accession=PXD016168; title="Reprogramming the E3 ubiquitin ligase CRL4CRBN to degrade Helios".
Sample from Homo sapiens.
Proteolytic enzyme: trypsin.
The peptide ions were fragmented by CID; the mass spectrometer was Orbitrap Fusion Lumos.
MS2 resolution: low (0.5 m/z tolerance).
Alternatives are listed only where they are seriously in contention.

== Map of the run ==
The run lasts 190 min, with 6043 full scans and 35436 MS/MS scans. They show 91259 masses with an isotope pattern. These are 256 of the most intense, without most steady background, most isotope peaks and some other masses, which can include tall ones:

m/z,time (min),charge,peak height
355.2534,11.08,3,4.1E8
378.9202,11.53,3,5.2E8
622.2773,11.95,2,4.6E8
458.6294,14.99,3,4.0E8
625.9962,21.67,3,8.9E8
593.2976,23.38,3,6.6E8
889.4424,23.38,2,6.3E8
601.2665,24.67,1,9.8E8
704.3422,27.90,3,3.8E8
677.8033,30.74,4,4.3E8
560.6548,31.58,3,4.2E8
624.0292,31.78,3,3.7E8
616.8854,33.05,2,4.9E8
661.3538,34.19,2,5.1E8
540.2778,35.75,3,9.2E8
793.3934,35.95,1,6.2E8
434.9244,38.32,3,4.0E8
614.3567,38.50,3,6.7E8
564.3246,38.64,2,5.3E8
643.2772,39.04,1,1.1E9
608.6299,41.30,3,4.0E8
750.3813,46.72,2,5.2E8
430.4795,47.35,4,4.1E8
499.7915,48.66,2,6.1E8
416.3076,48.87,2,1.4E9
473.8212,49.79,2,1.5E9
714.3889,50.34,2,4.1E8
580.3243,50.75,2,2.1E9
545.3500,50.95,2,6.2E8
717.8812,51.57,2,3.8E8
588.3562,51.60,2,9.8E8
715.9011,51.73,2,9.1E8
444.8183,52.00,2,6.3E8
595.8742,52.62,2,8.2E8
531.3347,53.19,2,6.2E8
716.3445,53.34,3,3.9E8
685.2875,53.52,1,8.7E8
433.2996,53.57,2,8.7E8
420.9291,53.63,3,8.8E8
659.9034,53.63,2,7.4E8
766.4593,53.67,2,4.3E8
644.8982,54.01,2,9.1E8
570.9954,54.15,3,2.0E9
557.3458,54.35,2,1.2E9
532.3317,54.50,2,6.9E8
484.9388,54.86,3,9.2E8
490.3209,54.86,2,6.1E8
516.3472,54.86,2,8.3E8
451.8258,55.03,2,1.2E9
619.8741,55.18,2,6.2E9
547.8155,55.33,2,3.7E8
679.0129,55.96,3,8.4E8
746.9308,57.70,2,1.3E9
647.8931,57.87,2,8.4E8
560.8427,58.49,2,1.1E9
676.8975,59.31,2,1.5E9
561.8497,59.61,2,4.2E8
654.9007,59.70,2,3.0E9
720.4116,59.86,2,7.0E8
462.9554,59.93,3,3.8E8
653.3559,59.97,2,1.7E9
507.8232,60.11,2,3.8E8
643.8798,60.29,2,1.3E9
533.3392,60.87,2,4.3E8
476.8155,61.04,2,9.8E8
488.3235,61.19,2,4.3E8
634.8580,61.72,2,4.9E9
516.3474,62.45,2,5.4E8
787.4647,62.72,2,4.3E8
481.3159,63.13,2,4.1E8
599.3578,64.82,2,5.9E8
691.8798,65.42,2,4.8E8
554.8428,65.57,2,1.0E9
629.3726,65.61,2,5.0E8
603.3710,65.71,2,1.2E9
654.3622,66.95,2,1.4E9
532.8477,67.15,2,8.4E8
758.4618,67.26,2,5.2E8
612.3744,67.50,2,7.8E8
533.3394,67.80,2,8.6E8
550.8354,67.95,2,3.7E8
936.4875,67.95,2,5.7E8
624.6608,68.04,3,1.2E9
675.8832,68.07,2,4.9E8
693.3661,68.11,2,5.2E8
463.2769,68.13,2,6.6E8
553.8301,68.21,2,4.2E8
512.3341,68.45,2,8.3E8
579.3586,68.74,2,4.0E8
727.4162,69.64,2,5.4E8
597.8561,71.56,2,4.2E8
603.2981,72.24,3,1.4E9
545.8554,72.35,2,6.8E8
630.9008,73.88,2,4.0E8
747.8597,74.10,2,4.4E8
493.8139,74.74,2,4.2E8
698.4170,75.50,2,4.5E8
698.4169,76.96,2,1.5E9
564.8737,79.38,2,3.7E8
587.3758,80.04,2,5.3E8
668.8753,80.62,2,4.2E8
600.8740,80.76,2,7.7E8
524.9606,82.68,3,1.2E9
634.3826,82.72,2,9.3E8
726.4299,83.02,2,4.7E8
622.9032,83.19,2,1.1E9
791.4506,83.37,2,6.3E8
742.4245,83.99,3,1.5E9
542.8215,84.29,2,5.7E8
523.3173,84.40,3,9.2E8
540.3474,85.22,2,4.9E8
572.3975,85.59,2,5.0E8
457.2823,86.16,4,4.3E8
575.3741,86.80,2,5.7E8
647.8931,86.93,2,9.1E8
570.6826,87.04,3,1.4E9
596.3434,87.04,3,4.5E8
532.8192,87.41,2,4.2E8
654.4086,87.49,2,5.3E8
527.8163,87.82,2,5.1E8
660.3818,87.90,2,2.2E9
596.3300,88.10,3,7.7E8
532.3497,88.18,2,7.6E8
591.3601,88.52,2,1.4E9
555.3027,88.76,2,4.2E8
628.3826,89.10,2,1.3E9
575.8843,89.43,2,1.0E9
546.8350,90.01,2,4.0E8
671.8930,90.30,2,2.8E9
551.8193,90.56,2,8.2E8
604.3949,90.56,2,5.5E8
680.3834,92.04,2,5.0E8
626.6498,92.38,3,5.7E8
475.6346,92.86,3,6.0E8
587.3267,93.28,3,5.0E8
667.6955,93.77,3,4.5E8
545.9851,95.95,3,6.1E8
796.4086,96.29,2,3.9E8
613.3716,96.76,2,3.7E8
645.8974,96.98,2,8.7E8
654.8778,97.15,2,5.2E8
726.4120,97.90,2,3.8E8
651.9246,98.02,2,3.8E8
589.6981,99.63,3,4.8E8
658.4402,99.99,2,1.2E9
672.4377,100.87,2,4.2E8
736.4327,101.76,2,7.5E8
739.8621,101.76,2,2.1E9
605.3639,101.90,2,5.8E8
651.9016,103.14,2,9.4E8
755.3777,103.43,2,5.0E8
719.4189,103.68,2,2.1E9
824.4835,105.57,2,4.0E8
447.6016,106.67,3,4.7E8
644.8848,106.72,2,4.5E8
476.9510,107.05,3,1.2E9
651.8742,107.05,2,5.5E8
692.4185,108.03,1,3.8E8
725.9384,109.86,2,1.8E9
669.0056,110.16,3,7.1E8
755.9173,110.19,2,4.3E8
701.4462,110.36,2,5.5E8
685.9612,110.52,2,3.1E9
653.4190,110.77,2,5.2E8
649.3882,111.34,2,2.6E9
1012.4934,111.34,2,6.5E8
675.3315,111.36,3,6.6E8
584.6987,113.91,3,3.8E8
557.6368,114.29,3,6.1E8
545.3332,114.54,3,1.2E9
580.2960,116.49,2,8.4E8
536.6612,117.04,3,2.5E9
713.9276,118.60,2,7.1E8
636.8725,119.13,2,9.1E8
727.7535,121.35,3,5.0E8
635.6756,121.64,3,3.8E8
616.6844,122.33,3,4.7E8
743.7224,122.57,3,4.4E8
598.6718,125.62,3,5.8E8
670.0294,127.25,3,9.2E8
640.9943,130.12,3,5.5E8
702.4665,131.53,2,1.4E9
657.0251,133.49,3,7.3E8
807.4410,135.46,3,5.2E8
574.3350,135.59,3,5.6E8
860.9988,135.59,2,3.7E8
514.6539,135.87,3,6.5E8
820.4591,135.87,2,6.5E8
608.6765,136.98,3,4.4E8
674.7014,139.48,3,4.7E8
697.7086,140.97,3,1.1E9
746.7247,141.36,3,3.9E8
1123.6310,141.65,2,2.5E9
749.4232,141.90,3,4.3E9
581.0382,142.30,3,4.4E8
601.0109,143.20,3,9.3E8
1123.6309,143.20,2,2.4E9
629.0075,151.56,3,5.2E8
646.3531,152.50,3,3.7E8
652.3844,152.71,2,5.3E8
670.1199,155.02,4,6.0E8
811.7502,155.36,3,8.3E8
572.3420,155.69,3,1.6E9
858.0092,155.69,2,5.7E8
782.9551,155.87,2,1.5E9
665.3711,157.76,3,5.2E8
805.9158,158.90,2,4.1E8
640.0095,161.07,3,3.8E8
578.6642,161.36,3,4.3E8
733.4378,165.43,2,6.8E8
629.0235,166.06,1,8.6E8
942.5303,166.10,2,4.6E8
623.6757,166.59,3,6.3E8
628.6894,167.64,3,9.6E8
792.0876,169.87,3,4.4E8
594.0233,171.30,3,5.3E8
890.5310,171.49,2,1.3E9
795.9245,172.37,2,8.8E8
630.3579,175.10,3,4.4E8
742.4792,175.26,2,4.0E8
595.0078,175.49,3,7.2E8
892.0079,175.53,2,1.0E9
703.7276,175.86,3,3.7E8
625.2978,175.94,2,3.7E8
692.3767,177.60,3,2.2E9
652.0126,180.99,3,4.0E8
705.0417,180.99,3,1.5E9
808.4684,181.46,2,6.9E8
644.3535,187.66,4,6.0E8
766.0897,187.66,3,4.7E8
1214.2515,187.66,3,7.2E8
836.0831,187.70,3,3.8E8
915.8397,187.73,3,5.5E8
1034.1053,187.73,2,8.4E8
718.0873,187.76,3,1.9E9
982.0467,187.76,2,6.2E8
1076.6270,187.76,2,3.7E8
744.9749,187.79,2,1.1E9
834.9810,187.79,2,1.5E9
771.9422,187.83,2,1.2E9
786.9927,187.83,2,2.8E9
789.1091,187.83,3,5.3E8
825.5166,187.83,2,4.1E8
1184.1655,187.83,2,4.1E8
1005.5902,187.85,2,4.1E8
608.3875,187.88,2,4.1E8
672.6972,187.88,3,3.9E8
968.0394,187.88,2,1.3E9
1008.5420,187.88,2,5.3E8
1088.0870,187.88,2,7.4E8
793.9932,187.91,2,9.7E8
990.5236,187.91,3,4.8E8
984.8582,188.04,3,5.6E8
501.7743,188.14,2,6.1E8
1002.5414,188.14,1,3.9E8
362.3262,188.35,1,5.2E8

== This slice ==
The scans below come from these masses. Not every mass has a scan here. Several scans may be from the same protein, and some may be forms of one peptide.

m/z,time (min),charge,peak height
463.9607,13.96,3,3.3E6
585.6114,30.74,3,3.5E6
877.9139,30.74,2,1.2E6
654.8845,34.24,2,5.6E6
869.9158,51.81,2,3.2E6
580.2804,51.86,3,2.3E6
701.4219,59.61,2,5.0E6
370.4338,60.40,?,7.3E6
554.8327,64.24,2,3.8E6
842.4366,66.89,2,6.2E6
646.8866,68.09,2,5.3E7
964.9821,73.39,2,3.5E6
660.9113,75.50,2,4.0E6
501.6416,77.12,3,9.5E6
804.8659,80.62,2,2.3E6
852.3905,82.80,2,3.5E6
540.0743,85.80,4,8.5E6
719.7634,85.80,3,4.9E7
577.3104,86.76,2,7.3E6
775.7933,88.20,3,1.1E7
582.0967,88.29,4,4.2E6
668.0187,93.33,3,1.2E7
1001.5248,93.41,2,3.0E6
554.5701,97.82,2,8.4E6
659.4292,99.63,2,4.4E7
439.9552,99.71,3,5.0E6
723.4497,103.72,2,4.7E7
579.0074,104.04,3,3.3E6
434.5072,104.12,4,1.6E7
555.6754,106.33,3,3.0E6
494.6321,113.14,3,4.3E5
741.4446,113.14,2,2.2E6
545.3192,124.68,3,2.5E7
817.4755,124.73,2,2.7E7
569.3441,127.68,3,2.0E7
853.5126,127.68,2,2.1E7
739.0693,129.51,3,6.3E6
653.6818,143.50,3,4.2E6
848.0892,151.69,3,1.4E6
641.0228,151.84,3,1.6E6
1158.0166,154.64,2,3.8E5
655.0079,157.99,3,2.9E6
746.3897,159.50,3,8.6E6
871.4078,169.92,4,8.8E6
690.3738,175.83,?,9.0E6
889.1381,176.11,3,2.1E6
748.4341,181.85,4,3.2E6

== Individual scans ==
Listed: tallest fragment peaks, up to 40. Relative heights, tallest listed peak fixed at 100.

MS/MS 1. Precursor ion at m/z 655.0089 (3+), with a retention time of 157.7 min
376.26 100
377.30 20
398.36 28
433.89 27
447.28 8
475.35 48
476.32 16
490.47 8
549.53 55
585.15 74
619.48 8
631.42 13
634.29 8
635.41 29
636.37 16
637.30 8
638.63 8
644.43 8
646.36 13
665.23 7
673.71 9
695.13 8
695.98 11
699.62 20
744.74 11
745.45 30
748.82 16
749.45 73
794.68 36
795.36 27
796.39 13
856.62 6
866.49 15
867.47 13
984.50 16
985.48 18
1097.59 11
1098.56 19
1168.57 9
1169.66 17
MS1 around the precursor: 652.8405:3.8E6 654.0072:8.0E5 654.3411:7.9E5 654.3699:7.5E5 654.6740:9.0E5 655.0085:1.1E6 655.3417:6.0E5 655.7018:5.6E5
Potential peptides: {"[TMT6plex]-ITFDDYIAC[Carbamidomethyl]C[Carbamidomethyl]VK[TMT6plex]": 0.99}
What each peak is: 376.26 y1, 585.15 b8 2+, 549.53 b7 2+, 475.35 y2, 794.68 b11 2+, 635.41 y3, 398.36 y4 2+, 795.36 y4, 433.89 y5 2+, 377.30 y1 13C, 984.50 b6, 476.32 y2 13C, 866.49 y5, 796.39 y4 13C, 744.74 b10 2+, 1097.59 b7, 1168.57 b8, 490.47 y6 2+, 665.23 b9 2+

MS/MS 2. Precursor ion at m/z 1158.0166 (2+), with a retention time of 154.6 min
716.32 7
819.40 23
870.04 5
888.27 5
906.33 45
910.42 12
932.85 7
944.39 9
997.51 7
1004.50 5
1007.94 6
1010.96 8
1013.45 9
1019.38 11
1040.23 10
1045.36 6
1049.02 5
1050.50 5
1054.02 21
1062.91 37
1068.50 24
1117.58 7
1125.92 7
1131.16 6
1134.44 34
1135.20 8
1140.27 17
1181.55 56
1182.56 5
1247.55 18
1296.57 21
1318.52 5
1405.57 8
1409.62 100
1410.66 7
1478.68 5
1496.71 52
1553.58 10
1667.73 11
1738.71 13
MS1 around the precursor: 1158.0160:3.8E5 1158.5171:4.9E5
Potential peptides: {"[TMT6plex]-LSDSM[Oxidation]MSALDLSGNADDGVGD": 0.60, "[TMT6plex]-LSDSMM[Oxidation]SALDLSGNADDGVGD": 0.35}
Positional isomers that this scan does not fully resolve.
What each peak is (best match): 1409.62 b11, 1181.55 b9, 1496.71 b12, 906.33 y10, 1134.44 y12, 1068.50 b8, 819.40 y9, 1296.57 b10, 1247.55 y13, 1738.71 b15, 910.42 b6, 1019.38 y11, 1667.73 b14, 1553.58 b13, 1405.57 y15, 997.51 b7, 1410.66 b11 13C, 888.27 y10-H2O, 1478.68 b12-H2O, 1050.50 b8-H2O, 1182.56 b9 13C, 1318.52 y14

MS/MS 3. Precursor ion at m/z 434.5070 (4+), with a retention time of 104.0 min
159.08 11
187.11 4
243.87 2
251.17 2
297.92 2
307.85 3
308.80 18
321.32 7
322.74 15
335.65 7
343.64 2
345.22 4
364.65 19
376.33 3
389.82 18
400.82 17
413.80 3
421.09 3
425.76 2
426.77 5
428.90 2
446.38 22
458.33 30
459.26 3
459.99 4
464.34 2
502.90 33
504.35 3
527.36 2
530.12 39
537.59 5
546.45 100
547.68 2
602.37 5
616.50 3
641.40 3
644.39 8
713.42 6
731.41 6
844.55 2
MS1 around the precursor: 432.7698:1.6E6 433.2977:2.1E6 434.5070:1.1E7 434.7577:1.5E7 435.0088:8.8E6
Potential peptides: {"[TMT6plex]-DLWSLLHHQK[TMT6plex]": 0.99}
What each peak is: 546.45 y7 2+, 502.90 y6 2+, 458.33 b2, 446.38 y5 2+, 364.65 y7 3+, 389.82 y4 2+, 322.74 b3 2+, 159.08 imm(W), 644.39 b3, 321.32 y3 2+, 731.41 b4, 713.42 b4-H2O, 426.77 y8 3+, 345.22 b1, 459.26 b2 13C, 413.80 b5-H2O 2+, 641.40 y3, 376.33 y1, 504.35 y2, 844.55 b5

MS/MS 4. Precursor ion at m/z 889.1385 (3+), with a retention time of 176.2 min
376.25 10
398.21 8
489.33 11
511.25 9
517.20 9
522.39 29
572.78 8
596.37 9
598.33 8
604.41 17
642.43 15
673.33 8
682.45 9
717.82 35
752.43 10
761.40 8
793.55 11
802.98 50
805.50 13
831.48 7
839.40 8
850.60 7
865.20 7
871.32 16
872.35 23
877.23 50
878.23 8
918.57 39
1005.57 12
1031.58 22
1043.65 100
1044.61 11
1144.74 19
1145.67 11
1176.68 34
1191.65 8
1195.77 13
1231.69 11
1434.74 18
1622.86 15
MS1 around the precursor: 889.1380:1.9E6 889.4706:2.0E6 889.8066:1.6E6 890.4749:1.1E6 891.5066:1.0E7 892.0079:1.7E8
Potential peptides: {"[TMT6plex]-GLEIYISGEGDASTPDNLDLK[TMT6plex]": 0.99}
What each peak is: 1043.65 y7, 918.57 b6, 717.82 b12 2+, 522.39 y7 2+, 1031.58 b18 2+, 1144.74 y8, 1434.74 b12, 604.41 y3, 642.43 b4, 1622.86 b14, 805.50 b5, 1005.57 b7, 793.55 y13-H2O 2+, 1231.69 y9, 489.33 y2, 752.43 b13-H2O 2+, 376.25 y1, 511.25 b3-H2O, 682.45 b11 2+, 596.37 b9 2+, 1191.65 b9, 572.78 y8 2+, 673.33 b11-H2O 2+, 761.40 b13 2+

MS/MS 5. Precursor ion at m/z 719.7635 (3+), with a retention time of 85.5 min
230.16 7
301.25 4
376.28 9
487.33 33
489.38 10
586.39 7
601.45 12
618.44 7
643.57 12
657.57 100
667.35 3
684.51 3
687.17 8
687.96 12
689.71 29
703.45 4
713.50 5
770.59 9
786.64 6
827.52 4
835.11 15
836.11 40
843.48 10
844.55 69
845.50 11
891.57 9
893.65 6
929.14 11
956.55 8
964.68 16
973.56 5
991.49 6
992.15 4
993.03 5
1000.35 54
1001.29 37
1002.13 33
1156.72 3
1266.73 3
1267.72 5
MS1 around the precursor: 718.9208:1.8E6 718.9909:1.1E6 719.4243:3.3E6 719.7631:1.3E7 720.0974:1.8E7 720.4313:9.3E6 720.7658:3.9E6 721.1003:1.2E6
Potential peptides: {"[TMT6plex]-AADVEQLK[TMT6plex]PEEIK[TMT6plex]": 0.99}
What each peak is: 657.57 b8 2+, 844.55 y5, 836.11 y10 2+, 487.33 b3, 835.11 b11 2+, 601.45 y6 2+ or y3-NH3, 845.50 y5 13C, 929.14 y12 2+, 489.38 y2, 843.48 b6, 891.57 b12 2+, 770.59 b10 2+, 376.28 y1, 956.55 b7, 586.39 b4, 618.44 y3, 893.65 y11 2+, 786.64 y9 2+, 301.25 b1

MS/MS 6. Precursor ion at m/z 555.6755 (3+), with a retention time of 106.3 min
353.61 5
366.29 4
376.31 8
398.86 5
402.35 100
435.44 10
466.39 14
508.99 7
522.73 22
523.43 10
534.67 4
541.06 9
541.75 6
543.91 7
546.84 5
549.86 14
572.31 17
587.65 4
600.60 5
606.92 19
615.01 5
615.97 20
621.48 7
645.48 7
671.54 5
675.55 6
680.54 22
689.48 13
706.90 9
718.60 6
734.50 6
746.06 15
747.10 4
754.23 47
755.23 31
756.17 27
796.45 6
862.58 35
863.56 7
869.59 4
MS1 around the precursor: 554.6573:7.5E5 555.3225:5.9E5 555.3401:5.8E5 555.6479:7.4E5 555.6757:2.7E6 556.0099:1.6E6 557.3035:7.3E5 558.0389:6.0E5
Potential peptides: {"[TMT6plex]-K[TMT6plex]TDQLVSFLR": 0.99}
What each peak is: 402.35 b3 2+, 862.58 y7, 522.73 b5 2+, 680.54 b8-H2O 2+, 615.97 b7 2+, 606.92 b7-H2O 2+, 572.31 b6 2+, 746.06 b9 2+, 466.39 b4 2+, 549.86 prec-H2O 3+, 689.48 b8 2+, 435.44 y3, 863.56 y7 13C, 621.48 y5, 734.50 y6, 671.54 b2-NH3, 587.65 b1

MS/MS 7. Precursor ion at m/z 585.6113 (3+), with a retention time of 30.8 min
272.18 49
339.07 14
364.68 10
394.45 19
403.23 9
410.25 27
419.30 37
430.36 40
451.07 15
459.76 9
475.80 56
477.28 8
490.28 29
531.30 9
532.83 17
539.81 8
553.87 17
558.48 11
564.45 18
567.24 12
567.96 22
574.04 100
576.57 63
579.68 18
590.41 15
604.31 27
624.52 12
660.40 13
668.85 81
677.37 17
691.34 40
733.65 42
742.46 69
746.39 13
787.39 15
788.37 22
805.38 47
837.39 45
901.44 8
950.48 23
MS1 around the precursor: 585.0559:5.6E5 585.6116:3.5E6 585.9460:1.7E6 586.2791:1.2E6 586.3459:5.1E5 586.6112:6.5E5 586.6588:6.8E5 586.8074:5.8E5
Potential peptides: {"[TMT6plex]-SC[Carbamidomethyl]ISC[Carbamidomethyl]LNSNAM[Oxidation]PR": 0.99}
What each peak is: 668.85 b10 2+, 742.46 b11 2+, 576.57 b8 2+, 475.80 b6 2+, 272.18 y2, 805.38 y7, 837.39 b5, 691.34 y6, 419.30 y3, 490.28 y4, 604.31 y5, 950.48 b6, 788.37 y7-NH3, 579.68 prec-H2O 3+, 677.37 b4, 532.83 b7 2+, 590.41 b3, 787.39 y7-H2O, 624.52 b9-H2O 2+, 567.24 b8-H2O 2+, 459.76 y8 2+, 403.23 y7 2+, 477.28 b2, 901.44 y8-NH3, 539.81 y9 2+

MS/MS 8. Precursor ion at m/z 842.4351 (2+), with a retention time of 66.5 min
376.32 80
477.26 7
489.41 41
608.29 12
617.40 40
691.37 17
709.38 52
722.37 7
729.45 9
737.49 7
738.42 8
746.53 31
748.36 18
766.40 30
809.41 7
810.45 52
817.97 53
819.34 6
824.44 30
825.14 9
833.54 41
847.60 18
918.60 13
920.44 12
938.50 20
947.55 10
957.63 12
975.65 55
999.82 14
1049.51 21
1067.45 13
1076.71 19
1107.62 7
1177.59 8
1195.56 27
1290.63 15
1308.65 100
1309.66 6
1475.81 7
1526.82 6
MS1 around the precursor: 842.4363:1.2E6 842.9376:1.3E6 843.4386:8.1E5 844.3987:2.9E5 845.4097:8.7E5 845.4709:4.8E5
Potential peptides: {"[TMT6plex]-SFIC[Carbamidomethyl]PAEGC[Carbamidomethyl]GK[TMT6plex]": 0.50, "[TMT6plex]-GAMQEGM[Oxidation]QMVK[TMT6plex]": 0.15}
Different peptides fit this precursor.
What each peak is (best match): 1308.65 b10, 376.32 y1, 709.38 a4, 833.54 prec-H2O 2+, 1290.63 b10-H2O, 947.55 y7, 1107.62 y8, 737.49 b4, 1309.66 b10 13C

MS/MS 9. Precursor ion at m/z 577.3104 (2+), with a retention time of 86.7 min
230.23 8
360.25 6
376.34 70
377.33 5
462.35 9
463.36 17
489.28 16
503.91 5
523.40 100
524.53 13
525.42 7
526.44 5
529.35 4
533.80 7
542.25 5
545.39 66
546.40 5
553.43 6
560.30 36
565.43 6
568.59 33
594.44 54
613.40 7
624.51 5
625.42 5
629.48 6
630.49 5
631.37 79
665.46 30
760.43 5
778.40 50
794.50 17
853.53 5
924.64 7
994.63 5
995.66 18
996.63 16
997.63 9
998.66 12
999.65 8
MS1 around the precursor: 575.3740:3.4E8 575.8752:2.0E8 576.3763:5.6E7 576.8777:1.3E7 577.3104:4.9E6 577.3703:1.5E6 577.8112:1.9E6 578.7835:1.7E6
Potential peptides: {"DLMEAAFK[TMT6plex]": 0.99}
What each peak is: 523.40 y2, 631.37 b6, 376.34 y1, 594.44 y3, 778.40 b7, 560.30 b5, 568.59 prec-H2O 2+, 665.46 y4, 463.36 y6 2+, 794.50 y5, 489.28 b4, 524.53 y2 13C, 613.40 b6-H2O, 360.25 b3, 760.43 b7-H2O, 542.25 b5-H2O, 377.33 y1 13C

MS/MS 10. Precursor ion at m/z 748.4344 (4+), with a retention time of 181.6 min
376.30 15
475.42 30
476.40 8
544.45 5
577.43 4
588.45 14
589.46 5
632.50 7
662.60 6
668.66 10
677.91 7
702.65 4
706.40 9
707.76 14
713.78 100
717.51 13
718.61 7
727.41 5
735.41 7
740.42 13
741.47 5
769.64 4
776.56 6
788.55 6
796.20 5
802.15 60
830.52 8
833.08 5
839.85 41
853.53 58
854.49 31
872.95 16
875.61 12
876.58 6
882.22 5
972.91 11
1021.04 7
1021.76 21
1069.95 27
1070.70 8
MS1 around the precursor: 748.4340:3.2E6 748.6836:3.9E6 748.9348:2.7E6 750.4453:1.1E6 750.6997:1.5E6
Potential peptides: {"[TMT6plex]-ISFYIPPPATHTLPTHLSAEIVK[TMT6plex]": 0.99}
What each peak is: 713.78 y18 3+, 802.15 b20 3+, 853.53 b5, 839.85 b21 3+, 854.49 b5 13C, 475.42 y2, 1069.95 y18 2+, 376.30 y1, 588.45 y3, 707.76 y18-H2O 3+ or y18-NH3 3+, 717.51 y4, 740.42 b4, 875.61 y6, 972.91 y16 2+, 668.66 b16 3+, 706.40 b17 3+, 476.40 y2 13C, 718.61 y4 13C, 1021.04 y17 2+, 788.55 y5, 876.58 y6 13C, 727.41 b11 2+, 741.47 b4 13C, 589.46 y3 13C, 577.43 b3

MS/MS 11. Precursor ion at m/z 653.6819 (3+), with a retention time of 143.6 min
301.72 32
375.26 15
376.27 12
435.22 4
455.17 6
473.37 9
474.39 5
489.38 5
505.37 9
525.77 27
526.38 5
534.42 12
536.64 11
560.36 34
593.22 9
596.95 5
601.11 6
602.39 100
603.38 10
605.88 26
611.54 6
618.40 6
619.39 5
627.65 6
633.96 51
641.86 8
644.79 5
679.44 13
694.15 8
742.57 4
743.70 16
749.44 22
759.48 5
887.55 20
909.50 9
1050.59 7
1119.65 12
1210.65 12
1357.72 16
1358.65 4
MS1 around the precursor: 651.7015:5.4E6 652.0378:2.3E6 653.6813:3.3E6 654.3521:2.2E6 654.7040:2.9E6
Potential peptides: {"[TMT6plex]-SLDLTQYC[Carbamidomethyl]FPEK[TMT6plex]": 0.99}
What each peak is: 602.39 y3, 301.72 y3 2+, 525.77 b7 2+, 605.88 b8 2+, 749.44 y4, 887.55 b6, 1357.72 b9, 375.26 y4 2+, 679.44 b9 2+, 376.27 y1, 1210.65 b8, 536.64 y6 2+, 603.38 y3 13C, 909.50 y5, 505.37 y2, 1050.59 b7, 455.17 y5 2+, 601.11 y7 2+, 759.48 b5, 596.95 b8-H2O 2+, 435.22 b6-H2O 2+, 1358.65 b9 13C

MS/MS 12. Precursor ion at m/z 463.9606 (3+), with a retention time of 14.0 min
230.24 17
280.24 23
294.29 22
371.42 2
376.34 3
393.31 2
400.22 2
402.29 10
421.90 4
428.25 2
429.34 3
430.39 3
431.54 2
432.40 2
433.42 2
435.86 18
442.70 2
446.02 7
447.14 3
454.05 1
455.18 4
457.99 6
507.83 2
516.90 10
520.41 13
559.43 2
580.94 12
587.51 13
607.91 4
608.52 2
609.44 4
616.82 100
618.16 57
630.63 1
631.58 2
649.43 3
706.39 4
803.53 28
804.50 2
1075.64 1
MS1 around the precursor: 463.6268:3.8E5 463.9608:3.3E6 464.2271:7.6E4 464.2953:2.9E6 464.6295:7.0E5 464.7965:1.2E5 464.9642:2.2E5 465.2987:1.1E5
Potential peptides: {"[TMT6plex]-K[TMT6plex]PGEGSK[TMT6plex]": 0.99}
What each peak is: 803.53 y6, 294.29 b1 2+, 435.86 b4 2+, 520.41 y3, 587.51 b1, 402.29 y6 2+, 457.99 prec-H2O 3+, 706.39 y5, 376.34 y1, 649.43 y4, 804.50 y6 13C, 371.42 b3 2+

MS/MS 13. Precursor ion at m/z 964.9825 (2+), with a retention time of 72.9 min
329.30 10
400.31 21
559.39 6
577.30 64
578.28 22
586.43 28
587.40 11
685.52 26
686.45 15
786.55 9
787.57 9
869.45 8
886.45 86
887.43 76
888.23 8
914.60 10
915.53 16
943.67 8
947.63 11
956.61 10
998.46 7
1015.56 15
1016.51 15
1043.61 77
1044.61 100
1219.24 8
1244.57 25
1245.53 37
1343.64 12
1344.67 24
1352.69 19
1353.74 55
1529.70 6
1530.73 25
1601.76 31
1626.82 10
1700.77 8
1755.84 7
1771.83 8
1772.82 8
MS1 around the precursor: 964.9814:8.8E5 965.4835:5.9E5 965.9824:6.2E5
Potential peptides: {"[TMT6plex]-VAWVTQEPPDSGEER": 0.99}
What each peak is: 886.45 y8, 1043.61 b7, 577.30 y5, 586.43 b3, 685.52 b4, 1244.57 y11, 578.28 y5 13C, 400.31 b2, 1352.69 b10, 686.45 b4 13C, 1015.56 y9, 1343.64 y12, 587.40 b3 13C, 914.60 b6, 329.30 b1, 786.55 b5, 869.45 y8-NH3, 998.46 y9-NH3, 559.39 y5-H2O, 1529.70 y13

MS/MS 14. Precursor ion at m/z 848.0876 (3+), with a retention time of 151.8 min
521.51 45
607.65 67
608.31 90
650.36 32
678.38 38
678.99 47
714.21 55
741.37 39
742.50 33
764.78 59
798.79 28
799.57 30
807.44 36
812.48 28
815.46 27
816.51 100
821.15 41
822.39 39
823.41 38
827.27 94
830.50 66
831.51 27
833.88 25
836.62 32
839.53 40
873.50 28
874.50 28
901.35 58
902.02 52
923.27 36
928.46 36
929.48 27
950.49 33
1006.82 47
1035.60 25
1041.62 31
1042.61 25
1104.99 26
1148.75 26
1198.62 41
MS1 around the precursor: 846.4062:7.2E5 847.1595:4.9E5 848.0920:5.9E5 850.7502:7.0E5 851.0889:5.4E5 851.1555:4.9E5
Potential peptides: {"[TMT6plex]-AGDQTLLISQVATSTMM[Oxidation]DVC[Carbamidomethyl]R": 0.60, "[TMT6plex]-AGDQTLLISQVATSTM[Oxidation]MDVC[Carbamidomethyl]R": 0.30}
Positional isomers that this scan does not fully resolve.
What each peak is (best match): 827.27 y6, 764.78 b13 2+, 714.21 b12 2+, 678.38 b11 2+, 928.46 y7 or b7, 1041.62 b8, 798.79 y14-H2O 2+ or b14-H2O 2+, 815.46 b6, 1104.99 b19 2+, 1042.61 b8 13C, 1035.60 y18 2+

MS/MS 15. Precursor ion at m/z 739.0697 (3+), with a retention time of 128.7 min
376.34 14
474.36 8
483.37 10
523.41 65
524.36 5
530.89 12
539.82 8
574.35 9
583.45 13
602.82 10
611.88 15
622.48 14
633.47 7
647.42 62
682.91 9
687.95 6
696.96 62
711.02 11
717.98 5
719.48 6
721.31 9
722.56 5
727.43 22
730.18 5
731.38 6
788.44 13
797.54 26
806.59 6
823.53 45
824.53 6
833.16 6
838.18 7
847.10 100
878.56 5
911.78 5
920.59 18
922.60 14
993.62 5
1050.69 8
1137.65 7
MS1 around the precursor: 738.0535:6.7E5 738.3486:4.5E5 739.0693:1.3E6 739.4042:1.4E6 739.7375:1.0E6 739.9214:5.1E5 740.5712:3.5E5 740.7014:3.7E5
Potential peptides: {"[TMT6plex]-NFYSHSLSGAVSNVFK[TMT6plex]": 0.99}
What each peak is: 847.10 b14 2+, 523.41 y2, 696.96 b11 2+, 647.42 b10 2+, 823.53 y5, 797.54 b13 2+, 920.59 b15 2+, 611.88 b9 2+, 376.34 y1, 922.60 y6, 622.48 y3, 583.45 b8 2+, 788.44 b13-H2O 2+, 483.37 b6 2+, 602.82 b9-H2O 2+, 574.35 b8-H2O 2+, 474.36 b2-NH3 or b6-H2O 2+, 539.82 b7 2+, 1050.69 y8, 1137.65 y9, 731.38 b12-H2O 2+, 719.48 y4-NH3, 824.53 y5 13C, 806.59 y5-NH3, 687.95 b11-H2O 2+, 524.36 y2 13C, 993.62 y7, 878.56 b5

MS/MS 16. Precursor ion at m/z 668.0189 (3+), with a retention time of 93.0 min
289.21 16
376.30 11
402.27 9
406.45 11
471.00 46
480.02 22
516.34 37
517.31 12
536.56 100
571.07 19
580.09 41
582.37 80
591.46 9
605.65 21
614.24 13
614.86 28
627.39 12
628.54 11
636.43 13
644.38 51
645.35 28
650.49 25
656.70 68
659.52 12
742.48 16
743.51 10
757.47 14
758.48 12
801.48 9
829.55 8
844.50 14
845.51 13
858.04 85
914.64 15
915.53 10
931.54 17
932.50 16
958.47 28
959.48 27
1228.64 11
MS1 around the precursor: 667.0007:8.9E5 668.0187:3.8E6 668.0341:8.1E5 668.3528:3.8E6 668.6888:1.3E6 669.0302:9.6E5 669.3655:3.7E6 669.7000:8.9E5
Potential peptides: {"[TMT6plex]-PTDGAASELSSIQNLNR": 0.99}
What each peak is: 536.56 b9 2+, 582.37 b4-H2O, 644.38 y5, 471.00 b8-H2O 2+, 580.09 b10 2+, 516.34 y4, 958.47 b8, 645.35 y5 13C, 480.02 b8 2+, 571.07 b10-H2O 2+, 931.54 y8, 289.21 y2, 742.48 b6, 914.64 b16 2+, 844.50 y7, 757.47 y6, 627.39 y5-NH3, 517.31 y4 13C, 402.27 y3, 829.55 b7

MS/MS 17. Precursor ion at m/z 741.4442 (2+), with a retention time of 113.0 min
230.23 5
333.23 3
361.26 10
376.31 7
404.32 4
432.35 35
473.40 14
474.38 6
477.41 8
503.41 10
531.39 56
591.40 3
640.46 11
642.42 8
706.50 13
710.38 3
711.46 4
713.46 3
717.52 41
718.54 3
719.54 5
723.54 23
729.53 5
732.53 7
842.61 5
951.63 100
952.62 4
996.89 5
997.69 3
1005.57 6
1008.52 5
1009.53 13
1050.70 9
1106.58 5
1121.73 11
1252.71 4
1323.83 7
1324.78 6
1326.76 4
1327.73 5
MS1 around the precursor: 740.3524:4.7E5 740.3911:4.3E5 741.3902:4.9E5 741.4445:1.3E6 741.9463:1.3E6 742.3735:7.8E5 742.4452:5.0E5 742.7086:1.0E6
Potential peptides: {"[TMT6plex]-MAVPTIYTK[TMT6plex]": 0.99}
What each peak is: 951.63 y6, 531.39 b3, 432.35 b2, 640.46 y3, 1121.73 y8, 361.26 b1, 503.41 a3, 1050.70 y7, 477.41 y2, 732.53 prec-H2O 2+, 376.31 y1, 1005.57 b7, 842.61 b6, 1106.58 b8, 729.53 b5, 952.62 y6 13C, 404.32 a2, 711.46 b5-H2O, 333.23 a1

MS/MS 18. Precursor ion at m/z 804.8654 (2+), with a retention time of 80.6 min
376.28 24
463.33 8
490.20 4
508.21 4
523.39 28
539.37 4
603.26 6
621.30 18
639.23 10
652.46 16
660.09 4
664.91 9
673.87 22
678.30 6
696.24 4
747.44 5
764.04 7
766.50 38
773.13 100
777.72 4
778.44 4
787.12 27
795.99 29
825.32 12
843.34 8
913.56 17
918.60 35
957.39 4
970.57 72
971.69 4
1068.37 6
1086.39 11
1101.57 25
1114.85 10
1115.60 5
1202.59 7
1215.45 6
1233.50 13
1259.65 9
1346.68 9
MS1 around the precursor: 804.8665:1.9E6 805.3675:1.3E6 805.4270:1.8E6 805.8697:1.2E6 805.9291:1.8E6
Potential peptides: {"DM[Oxidation]SGTMGFNEFK[TMT6plex]": 0.99}
What each peak is: 970.57 y6, 766.50 y4, 795.99 prec-H2O 2+, 523.39 y2, 1101.57 y7, 376.28 y1, 673.87 y10 2+, 621.30 b6-H2O or y9-H2O 2+, 913.56 y5, 652.46 y3, 1233.50 b11, 825.32 b8-H2O, 1086.39 b10, 639.23 b6, 1346.68 y10, 1259.65 y9, 664.91 y10-H2O 2+, 843.34 b8, 1202.59 y8, 678.30 b7-H2O, 1068.37 b10-H2O, 1215.45 b11-H2O, 747.44 y11 2+, 490.20 b5-H2O, 957.39 b9, 508.21 b5, 971.69 y6 13C, 696.24 b7

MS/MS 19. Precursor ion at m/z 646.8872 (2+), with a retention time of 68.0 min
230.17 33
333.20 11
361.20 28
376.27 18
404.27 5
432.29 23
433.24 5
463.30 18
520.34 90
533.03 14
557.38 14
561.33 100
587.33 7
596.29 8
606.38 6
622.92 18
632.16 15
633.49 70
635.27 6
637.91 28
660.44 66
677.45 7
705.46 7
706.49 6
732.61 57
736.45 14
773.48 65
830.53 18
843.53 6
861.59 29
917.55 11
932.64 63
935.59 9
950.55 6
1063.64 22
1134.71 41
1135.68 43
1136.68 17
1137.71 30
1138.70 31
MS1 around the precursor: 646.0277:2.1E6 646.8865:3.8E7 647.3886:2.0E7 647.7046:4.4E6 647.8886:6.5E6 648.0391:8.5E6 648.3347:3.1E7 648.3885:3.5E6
Potential peptides: {"[TMT6plex]-MAEVIGSK[TMT6plex]": 0.99}
What each peak is: 561.33 b3, 520.34 y3, 633.49 y4, 660.44 b4, 773.48 b5, 932.64 y7, 732.61 y5, 861.59 y6, 361.20 b1, 637.91 prec-H2O 2+, 432.29 b2, 376.27 y1, 463.30 y2, 830.53 b6, 917.55 b7, 333.20 a1, 843.53 y6-H2O, 404.27 a2, 433.24 b2 13C

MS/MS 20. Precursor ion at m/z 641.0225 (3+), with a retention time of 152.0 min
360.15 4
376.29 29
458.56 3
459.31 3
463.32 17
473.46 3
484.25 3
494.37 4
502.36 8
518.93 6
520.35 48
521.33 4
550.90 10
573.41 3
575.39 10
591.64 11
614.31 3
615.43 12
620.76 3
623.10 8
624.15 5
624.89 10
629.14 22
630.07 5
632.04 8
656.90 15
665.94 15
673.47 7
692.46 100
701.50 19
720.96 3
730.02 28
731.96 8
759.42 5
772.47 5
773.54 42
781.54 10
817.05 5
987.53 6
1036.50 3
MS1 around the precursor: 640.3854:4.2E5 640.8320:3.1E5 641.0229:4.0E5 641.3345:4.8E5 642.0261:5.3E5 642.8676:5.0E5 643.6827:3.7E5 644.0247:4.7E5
Potential peptides: {"[TMT6plex]-IDDLTAELETAGSK[TMT6plex]": 0.99}
What each peak is: 692.46 y5, 520.35 y3, 773.54 b13 2+, 376.29 y1, 730.02 b12 2+, 701.50 b11 2+, 463.32 y2, 656.90 b10-H2O 2+, 665.94 b10 2+ or y11-H2O 2+, 615.43 b9 2+, 550.90 b8 2+, 502.36 y3-H2O, 987.53 b7, 759.42 a5, 521.33 y3 13C, 494.37 b7 2+, 720.96 b12-H2O 2+

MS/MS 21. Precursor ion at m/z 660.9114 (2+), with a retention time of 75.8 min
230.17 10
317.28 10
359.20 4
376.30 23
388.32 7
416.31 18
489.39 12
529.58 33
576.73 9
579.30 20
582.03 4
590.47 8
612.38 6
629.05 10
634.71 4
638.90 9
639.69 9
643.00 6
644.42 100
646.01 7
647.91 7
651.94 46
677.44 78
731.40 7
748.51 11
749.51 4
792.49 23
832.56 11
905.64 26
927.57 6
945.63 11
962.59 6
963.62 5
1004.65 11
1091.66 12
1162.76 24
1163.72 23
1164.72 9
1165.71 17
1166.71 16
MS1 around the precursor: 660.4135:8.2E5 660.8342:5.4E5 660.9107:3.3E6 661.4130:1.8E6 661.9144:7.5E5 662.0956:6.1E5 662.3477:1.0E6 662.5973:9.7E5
Potential peptides: {"[TMT6plex]-SVLDSTLK[TMT6plex]": 0.99}
What each peak is: 644.42 b4, 677.44 y4, 651.94 prec-H2O 2+, 529.58 b3, 905.64 y6, 792.49 y5, 376.30 y1, 416.31 b2, 489.39 y2, 832.56 b6, 1004.65 y7, 945.63 b7, 317.28 b1, 590.47 y3, 731.40 b5, 388.32 a2, 927.57 b7-H2O, 359.20 y1-NH3

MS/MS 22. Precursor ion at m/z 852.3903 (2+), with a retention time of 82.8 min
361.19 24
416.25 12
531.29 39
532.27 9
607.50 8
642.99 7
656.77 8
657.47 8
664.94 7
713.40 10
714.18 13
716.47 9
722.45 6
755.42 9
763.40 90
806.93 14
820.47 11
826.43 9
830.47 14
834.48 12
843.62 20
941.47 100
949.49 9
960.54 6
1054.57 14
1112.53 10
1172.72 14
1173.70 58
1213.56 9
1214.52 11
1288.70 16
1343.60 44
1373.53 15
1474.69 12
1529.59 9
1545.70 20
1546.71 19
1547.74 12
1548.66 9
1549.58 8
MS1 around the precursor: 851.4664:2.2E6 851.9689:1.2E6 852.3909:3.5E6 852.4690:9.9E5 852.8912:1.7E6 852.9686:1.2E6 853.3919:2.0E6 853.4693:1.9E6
Potential peptides: {"[TMT6plex]-TC[Carbamidomethyl]TYADIC[Carbamidomethyl]EWR": 0.99}
What each peak is: 941.47 b6, 763.40 y5, 1343.60 b9, 361.19 y2, 843.62 prec-H2O 2+, 1373.53 y10, 1054.57 b7, 1214.52 b8, 1112.53 y8, 826.43 b5, 1213.56 y9, 949.49 y7, 1529.59 b10, 755.42 b4, 607.50 y9 2+

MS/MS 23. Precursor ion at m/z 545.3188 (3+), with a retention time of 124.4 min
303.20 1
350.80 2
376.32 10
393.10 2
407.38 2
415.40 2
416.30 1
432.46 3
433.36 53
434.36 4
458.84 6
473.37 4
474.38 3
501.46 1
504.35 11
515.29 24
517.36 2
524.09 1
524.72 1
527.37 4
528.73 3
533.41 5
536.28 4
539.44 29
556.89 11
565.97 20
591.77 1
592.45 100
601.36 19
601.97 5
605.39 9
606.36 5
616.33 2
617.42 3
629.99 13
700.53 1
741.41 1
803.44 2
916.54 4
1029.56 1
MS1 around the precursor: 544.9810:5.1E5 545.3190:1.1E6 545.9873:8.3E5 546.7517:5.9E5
Potential peptides: {"[TMT6plex]-DSEIELLTAGK[TMT6plex]": 0.99}
What each peak is: 592.45 b9-H2O 2+, 433.36 y2, 539.44 prec-H2O 3+, 515.29 b7 2+, 565.97 b8 2+, 601.36 b9 2+, 629.99 b10 2+, 504.35 y3, 556.89 b8-H2O 2+, 376.32 y1, 605.39 y4, 458.84 b6 2+, 533.41 a3, 434.36 y2 13C, 916.54 b6, 350.80 y5-H2O 2+, 803.44 b5, 407.38 y6-H2O 2+, 1029.56 b7

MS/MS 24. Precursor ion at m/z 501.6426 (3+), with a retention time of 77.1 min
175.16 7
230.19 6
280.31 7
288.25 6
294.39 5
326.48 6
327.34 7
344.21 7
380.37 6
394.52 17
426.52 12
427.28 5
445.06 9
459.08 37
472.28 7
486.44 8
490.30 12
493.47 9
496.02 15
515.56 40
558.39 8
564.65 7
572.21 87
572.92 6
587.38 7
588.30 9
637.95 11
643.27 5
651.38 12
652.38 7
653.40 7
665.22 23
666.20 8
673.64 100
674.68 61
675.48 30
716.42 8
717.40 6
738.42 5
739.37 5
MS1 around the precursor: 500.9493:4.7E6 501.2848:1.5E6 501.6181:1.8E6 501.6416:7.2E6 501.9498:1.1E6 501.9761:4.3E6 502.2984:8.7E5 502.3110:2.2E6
Potential peptides: {"[TMT6plex]-K[TMT6plex]AEELLWR": 0.95}
What each peak is: 572.21 b6 2+, 515.56 b5 2+, 459.08 b4 2+ or y7 2+, 665.22 b7 2+, 394.52 b3 2+, 496.02 prec-H2O 3+, 716.42 y5, 175.16 y1, 344.21 y2-NH3

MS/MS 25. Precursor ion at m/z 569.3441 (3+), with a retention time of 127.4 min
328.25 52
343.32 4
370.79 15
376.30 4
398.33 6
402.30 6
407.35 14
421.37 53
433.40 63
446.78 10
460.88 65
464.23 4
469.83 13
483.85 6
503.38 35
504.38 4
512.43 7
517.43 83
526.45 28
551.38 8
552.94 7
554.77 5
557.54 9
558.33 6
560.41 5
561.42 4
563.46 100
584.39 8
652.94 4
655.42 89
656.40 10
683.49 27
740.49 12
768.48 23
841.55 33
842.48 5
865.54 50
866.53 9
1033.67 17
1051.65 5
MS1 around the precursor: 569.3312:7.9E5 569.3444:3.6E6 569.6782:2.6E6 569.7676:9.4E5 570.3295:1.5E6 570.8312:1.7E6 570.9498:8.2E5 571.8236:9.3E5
Potential peptides: {"[TMT6plex]-LPGSVGTPLPGVQVR": 0.99}
What each peak is: 563.46 prec-H2O 3+, 655.42 y6, 517.43 b9-H2O 2+, 460.88 b8-H2O 2+, 433.40 y8 2+, 421.37 b7 2+, 328.25 y6 2+, 865.54 y8, 841.55 b7, 526.45 b9 2+, 683.49 b5, 768.48 y7, 1033.67 b9-H2O, 370.79 b6 2+, 469.83 b8 2+, 740.49 b6, 656.40 y6 13C, 866.53 y8 13C, 584.39 b4, 552.94 y11-H2O 2+, 512.43 y10 2+, 483.85 y9 2+, 402.30 y3, 1051.65 b9, 842.48 b7 13C, 343.32 b1, 652.94 b12 2+

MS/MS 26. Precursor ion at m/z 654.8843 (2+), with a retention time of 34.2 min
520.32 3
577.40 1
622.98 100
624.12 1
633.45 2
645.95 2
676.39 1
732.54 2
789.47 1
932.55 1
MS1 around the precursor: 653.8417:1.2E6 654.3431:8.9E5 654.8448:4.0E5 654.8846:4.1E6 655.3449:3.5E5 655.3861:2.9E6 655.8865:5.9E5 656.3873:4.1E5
Against scan 19, this peptide measures about 15.99 Da heavier. Shared peaks include that scan's y3 and y4. Moved by the same mass: that scan's b4 to 676.39, b5 to 789.47.
Potential peptides: {"[TMT6plex]-M[Oxidation]AEVIGSK[TMT6plex]": 0.90}
What each peak is: 520.32 y3, 633.45 y4, 645.95 prec-H2O 2+, 789.47 b5, 676.39 b4

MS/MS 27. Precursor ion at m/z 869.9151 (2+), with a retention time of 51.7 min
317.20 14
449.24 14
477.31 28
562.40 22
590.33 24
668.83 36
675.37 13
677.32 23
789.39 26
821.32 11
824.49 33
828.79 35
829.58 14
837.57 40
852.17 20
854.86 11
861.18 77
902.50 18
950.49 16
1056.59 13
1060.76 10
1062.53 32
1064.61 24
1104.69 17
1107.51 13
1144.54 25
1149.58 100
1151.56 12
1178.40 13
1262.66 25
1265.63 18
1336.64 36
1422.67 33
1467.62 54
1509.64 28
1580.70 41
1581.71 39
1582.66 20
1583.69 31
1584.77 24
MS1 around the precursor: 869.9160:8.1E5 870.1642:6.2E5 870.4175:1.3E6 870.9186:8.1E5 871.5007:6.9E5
Compared with scan 7, the neutral mass is about 16.00 Da lighter. Shared peaks include scan 7's b2, b3, b4, b5 and b6. Shifted by that mass: that scan's y6 to 675.37, y7 to 789.39.
Potential peptides: {"[TMT6plex]-SC[Carbamidomethyl]ISC[Carbamidomethyl]LNSNAMPR": 0.99}
What each peak is: 1149.58 y10, 861.18 prec-H2O 2+, 1467.62 b11, 837.57 b5, 1336.64 b10, 1422.67 y12, 1062.53 y9, 477.31 b2, 789.39 y7, 1262.66 y11, 590.33 b3, 1064.61 b7, 677.32 b4, 562.40 a3, 902.50 y8, 1265.63 b9, 950.49 b6, 449.24 a2, 317.20 b1, 675.37 y6, 1151.56 b8

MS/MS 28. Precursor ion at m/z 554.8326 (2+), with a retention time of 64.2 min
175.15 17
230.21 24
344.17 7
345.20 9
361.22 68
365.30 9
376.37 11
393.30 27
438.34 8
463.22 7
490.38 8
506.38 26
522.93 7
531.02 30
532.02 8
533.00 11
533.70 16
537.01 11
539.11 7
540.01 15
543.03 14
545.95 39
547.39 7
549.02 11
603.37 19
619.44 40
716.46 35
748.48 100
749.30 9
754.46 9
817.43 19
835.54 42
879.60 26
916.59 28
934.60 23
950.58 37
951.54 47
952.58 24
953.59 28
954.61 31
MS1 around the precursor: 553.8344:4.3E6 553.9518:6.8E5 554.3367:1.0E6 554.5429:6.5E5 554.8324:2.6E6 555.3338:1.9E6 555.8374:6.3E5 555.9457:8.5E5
Potential peptides: {"[TMT6plex]-YLIESVR": 0.99}
What each peak is: 748.48 b4, 361.22 y3, 835.54 b5, 619.44 b3, 545.95 prec-H2O 2+, 716.46 y6, 916.59 b6-H2O, 393.30 b1, 506.38 b2, 934.60 b6, 817.43 b5-H2O, 603.37 y5, 175.15 y1, 365.30 a1, 749.30 b4 13C, 490.38 y4, 344.17 y3-NH3

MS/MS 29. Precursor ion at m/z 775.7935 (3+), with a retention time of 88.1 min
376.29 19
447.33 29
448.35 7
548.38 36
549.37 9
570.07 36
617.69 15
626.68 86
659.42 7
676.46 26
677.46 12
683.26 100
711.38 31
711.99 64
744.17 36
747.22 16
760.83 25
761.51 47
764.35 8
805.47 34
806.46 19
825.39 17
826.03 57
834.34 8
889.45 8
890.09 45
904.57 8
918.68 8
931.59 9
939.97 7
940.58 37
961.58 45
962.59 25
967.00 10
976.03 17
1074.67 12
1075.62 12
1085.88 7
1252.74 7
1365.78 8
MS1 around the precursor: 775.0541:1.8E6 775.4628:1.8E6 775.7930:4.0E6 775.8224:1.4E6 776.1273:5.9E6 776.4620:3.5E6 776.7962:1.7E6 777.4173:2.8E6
Potential peptides: {"[TMT6plex]-K[TMT6plex]TEGYTIIGVEQTAK[TMT6plex]": 0.99}
What each peak is: 683.26 b8 2+, 626.68 b7 2+, 961.58 y7, 548.38 y3, 570.07 b6 2+, 805.47 y5, 711.38 b9 2+, 447.33 y2, 676.46 y4, 760.83 b10 2+, 962.59 y7 13C, 806.46 y5 13C, 376.29 y1, 976.03 b14 2+, 825.39 b11 2+, 617.69 b7-H2O 2+ or b7-NH3 2+, 1074.67 y8, 677.46 y4 13C, 967.00 b14-H2O 2+ or b14-NH3 2+, 549.37 y3 13C, 904.57 y6, 889.45 b12 2+, 659.42 y4-NH3, 448.35 y2 13C, 939.97 b13 2+

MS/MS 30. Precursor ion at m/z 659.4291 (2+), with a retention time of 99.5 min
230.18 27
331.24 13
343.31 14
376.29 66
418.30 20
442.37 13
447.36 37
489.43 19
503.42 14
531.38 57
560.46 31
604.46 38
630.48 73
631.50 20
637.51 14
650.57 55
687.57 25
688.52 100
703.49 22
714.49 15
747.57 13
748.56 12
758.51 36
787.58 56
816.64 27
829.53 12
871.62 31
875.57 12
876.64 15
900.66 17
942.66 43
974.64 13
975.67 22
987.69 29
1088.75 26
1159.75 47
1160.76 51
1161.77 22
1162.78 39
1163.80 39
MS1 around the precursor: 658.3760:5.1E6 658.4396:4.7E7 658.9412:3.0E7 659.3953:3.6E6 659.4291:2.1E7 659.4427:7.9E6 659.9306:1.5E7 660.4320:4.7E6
Potential peptides: {"[TMT6plex]-TSLVGALAK[TMT6plex]": 0.99}
What each peak is: 688.52 y5, 630.48 b4, 376.29 y1, 531.38 b3, 787.58 y6, 650.57 prec-H2O 2+, 942.66 b8, 447.36 y2, 758.51 b6, 560.46 y3, 871.62 b7, 987.69 y8, 687.57 b5, 631.50 y4, 418.30 b2, 900.66 y7, 503.42 a3, 331.24 b1

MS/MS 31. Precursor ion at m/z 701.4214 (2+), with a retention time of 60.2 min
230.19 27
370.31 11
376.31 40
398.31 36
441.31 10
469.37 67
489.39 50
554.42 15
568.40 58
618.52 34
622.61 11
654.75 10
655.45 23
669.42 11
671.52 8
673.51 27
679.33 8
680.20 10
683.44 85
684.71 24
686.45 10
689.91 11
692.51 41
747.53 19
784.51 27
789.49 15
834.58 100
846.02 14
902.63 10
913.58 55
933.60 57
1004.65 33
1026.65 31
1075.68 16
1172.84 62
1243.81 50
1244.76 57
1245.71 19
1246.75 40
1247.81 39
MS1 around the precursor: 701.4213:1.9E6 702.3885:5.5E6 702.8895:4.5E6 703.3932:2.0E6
Potential peptides: {"[TMT6plex]-PAAVSEELK[TMT6plex]": 0.99}
What each peak is: 834.58 y5, 469.37 b3, 568.40 b4, 933.60 y6, 913.58 b7, 489.39 y2, 692.51 prec-H2O 2+, 376.31 y1, 398.31 b2, 618.52 y3, 1004.65 y7, 1026.65 b8, 784.51 b6, 655.45 b5, 747.53 y4, 1075.68 y8, 370.31 a2, 441.31 a3

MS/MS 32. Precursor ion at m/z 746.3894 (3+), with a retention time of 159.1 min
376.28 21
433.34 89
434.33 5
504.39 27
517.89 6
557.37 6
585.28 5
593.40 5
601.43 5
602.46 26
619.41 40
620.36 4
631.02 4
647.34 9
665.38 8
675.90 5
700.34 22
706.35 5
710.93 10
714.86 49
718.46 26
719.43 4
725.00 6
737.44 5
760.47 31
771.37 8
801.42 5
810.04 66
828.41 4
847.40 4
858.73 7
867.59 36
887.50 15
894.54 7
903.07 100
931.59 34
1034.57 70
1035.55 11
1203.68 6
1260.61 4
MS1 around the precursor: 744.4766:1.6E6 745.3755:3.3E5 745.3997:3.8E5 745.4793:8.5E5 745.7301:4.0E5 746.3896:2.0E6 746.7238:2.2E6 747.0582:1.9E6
Potential peptides: {"[TMT6plex]-IDVDTNFPEC[Carbamidomethyl]VVDAGK[TMT6plex]": 0.99}
What each peak is: 903.07 b14 2+, 433.34 y2, 1034.57 b7, 810.04 b12 2+, 619.41 y4, 867.59 b13 2+, 931.59 b15 2+, 760.47 b11 2+, 504.39 y3, 718.46 y5, 602.46 y9 2+, 376.28 y1, 887.50 b6, 1035.55 b7 13C, 710.93 b10 2+, 557.37 b3, 1203.68 y9, 675.90 y10 2+, 601.43 y4-H2O, 593.40 y9-H2O 2+, 434.33 y2 13C, 1260.61 b9, 620.36 y4 13C, 719.43 y5 13C, 631.02 b9 2+

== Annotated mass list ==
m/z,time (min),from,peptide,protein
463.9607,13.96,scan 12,[TMT6plex]-K[TMT6plex]PGEGSK[TMT6plex],GNL3L
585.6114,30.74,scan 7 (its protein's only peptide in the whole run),[TMT6plex]-SC[Carbamidomethyl]ISC[Carbamidomethyl]LNSNAM[Oxidation]PR,PTRH1 (rests on one peptide)
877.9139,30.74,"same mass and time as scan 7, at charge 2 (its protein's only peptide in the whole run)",[TMT6plex]-SC[Carbamidomethyl]ISC[Carbamidomethyl]LNSNAM[Oxidation]PR,PTRH1 (rests on one peptide)
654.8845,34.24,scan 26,[TMT6plex]-M[Oxidation]AEVIGSK[TMT6plex],MDN1
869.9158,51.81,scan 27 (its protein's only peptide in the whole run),[TMT6plex]-SC[Carbamidomethyl]ISC[Carbamidomethyl]LNSNAMPR,PTRH1 (rests on one peptide)
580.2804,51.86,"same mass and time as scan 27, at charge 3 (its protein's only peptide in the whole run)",[TMT6plex]-SC[Carbamidomethyl]ISC[Carbamidomethyl]LNSNAMPR,PTRH1 (rests on one peptide)
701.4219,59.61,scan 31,[TMT6plex]-PAAVSEELK[TMT6plex],TTI1
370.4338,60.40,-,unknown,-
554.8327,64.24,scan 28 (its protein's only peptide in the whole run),[TMT6plex]-YLIESVR,PIBF1 (rests on one peptide)
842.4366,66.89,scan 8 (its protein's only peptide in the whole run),[TMT6plex]-SFIC[Carbamidomethyl]PAEGC[Carbamidomethyl]GK[TMT6plex] (uncertain),"ZNF410, if the peptide is right (rests on one peptide)"
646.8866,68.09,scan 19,[TMT6plex]-MAEVIGSK[TMT6plex],MDN1
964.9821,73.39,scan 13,[TMT6plex]-VAWVTQEPPDSGEER,PPP6R1
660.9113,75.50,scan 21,[TMT6plex]-SVLDSTLK[TMT6plex],MDN1
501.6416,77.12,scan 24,[TMT6plex]-K[TMT6plex]AEELLWR,SMG5
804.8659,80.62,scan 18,DM[Oxidation]SGTMGFNEFK[TMT6plex],SRI
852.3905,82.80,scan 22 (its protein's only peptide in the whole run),[TMT6plex]-TC[Carbamidomethyl]TYADIC[Carbamidomethyl]EWR,EXO5 (rests on one peptide)
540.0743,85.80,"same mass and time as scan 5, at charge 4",[TMT6plex]-AADVEQLK[TMT6plex]PEEIK[TMT6plex],MDN1
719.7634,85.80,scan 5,[TMT6plex]-AADVEQLK[TMT6plex]PEEIK[TMT6plex],MDN1
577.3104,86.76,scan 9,DLMEAAFK[TMT6plex],MDN1
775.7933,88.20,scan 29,[TMT6plex]-K[TMT6plex]TEGYTIIGVEQTAK[TMT6plex],TARBP1
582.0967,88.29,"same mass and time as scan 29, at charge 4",[TMT6plex]-K[TMT6plex]TEGYTIIGVEQTAK[TMT6plex],TARBP1
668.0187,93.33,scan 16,[TMT6plex]-PTDGAASELSSIQNLNR,MDN1
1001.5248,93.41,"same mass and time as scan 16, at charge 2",[TMT6plex]-PTDGAASELSSIQNLNR,MDN1
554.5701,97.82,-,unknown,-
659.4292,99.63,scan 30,[TMT6plex]-TSLVGALAK[TMT6plex],MDN1
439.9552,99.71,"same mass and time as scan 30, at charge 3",[TMT6plex]-TSLVGALAK[TMT6plex],MDN1
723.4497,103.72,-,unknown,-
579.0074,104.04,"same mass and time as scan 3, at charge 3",[TMT6plex]-DLWSLLHHQK[TMT6plex],MDN1
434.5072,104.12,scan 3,[TMT6plex]-DLWSLLHHQK[TMT6plex],MDN1
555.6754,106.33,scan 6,[TMT6plex]-K[TMT6plex]TDQLVSFLR,PPP6R1
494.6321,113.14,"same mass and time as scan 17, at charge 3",[TMT6plex]-MAVPTIYTK[TMT6plex],ACSF3
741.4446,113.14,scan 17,[TMT6plex]-MAVPTIYTK[TMT6plex],ACSF3
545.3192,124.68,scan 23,[TMT6plex]-DSEIELLTAGK[TMT6plex],MDN1
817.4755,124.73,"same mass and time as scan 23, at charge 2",[TMT6plex]-DSEIELLTAGK[TMT6plex],MDN1
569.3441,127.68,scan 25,[TMT6plex]-LPGSVGTPLPGVQVR,ACSF3
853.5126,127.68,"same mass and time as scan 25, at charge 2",[TMT6plex]-LPGSVGTPLPGVQVR,ACSF3
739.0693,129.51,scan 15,[TMT6plex]-NFYSHSLSGAVSNVFK[TMT6plex],MDN1
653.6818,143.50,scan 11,[TMT6plex]-SLDLTQYC[Carbamidomethyl]FPEK[TMT6plex],TARBP1
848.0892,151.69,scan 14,[TMT6plex]-AGDQTLLISQVATSTMM[Oxidation]DVC[Carbamidomethyl]R (site uncertain),TTI1
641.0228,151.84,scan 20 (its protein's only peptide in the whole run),[TMT6plex]-IDDLTAELETAGSK[TMT6plex],ANKRD26 (rests on one peptide)
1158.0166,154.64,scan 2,[TMT6plex]-LSDSM[Oxidation]MSALDLSGNADDGVGD (site uncertain),GNL3L
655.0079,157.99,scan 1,[TMT6plex]-ITFDDYIAC[Carbamidomethyl]C[Carbamidomethyl]VK[TMT6plex],SRI
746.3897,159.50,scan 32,[TMT6plex]-IDVDTNFPEC[Carbamidomethyl]VVDAGK[TMT6plex],SLFN5
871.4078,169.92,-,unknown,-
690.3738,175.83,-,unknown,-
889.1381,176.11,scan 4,[TMT6plex]-GLEIYISGEGDASTPDNLDLK[TMT6plex],MDN1
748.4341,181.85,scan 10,[TMT6plex]-ISFYIPPPATHTLPTHLSAEIVK[TMT6plex],GNL3L

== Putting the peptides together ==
- Scans 1 and 18: 2 peptides of Sorcin (SRI, P30626). These scans cover residues 85-96 and 154-165 of its 198 residues.
- Scans 2, 10 and 12: 3 peptides of Guanine nucleotide-binding protein-like 3-like protein (GNL3L, Q9NVN8). These scans cover residues 10-16, 397-419 and 562-582 of its 582 residues.
- Scans 3, 4, 5, 9, 15, 16, 19, 21, 23, 26 and 30: 10 peptides of Midasin (MDN1, Q9NU22). These scans cover residues 147-154, 593-600, 1503-1513, 1760-1768, 2307-2327, 2566-2581, 2990-2999, 3049-3056, 4004-4020 and 5201-5213 of its 5596 residues.
- Scans 6 and 13: 2 peptides of Serine/threonine-protein phosphatase 6 regulatory subunit 1 (PPP6R1, Q9UPN7). These scans cover residues 58-72 and 135-144 of its 881 residues.
- Scans 11 and 29: 2 peptides of tRNA (guanosine(18)-2'-O)-methyltransferase TARBP1 (TARBP1, Q13395). These scans cover residues 1534-1560 of its 1621 residues.
- Scans 14 and 31: 2 peptides of TELO2-interacting protein 1 homolog (TTI1, O43156). These scans cover residues 112-120 and 660-680 of its 1089 residues.
- Scans 17 and 25: 2 peptides of Malonate--CoA ligase ACSF3, mitochondrial (ACSF3, Q4G176). These scans cover residues 291-299 and 374-388 of its 576 residues.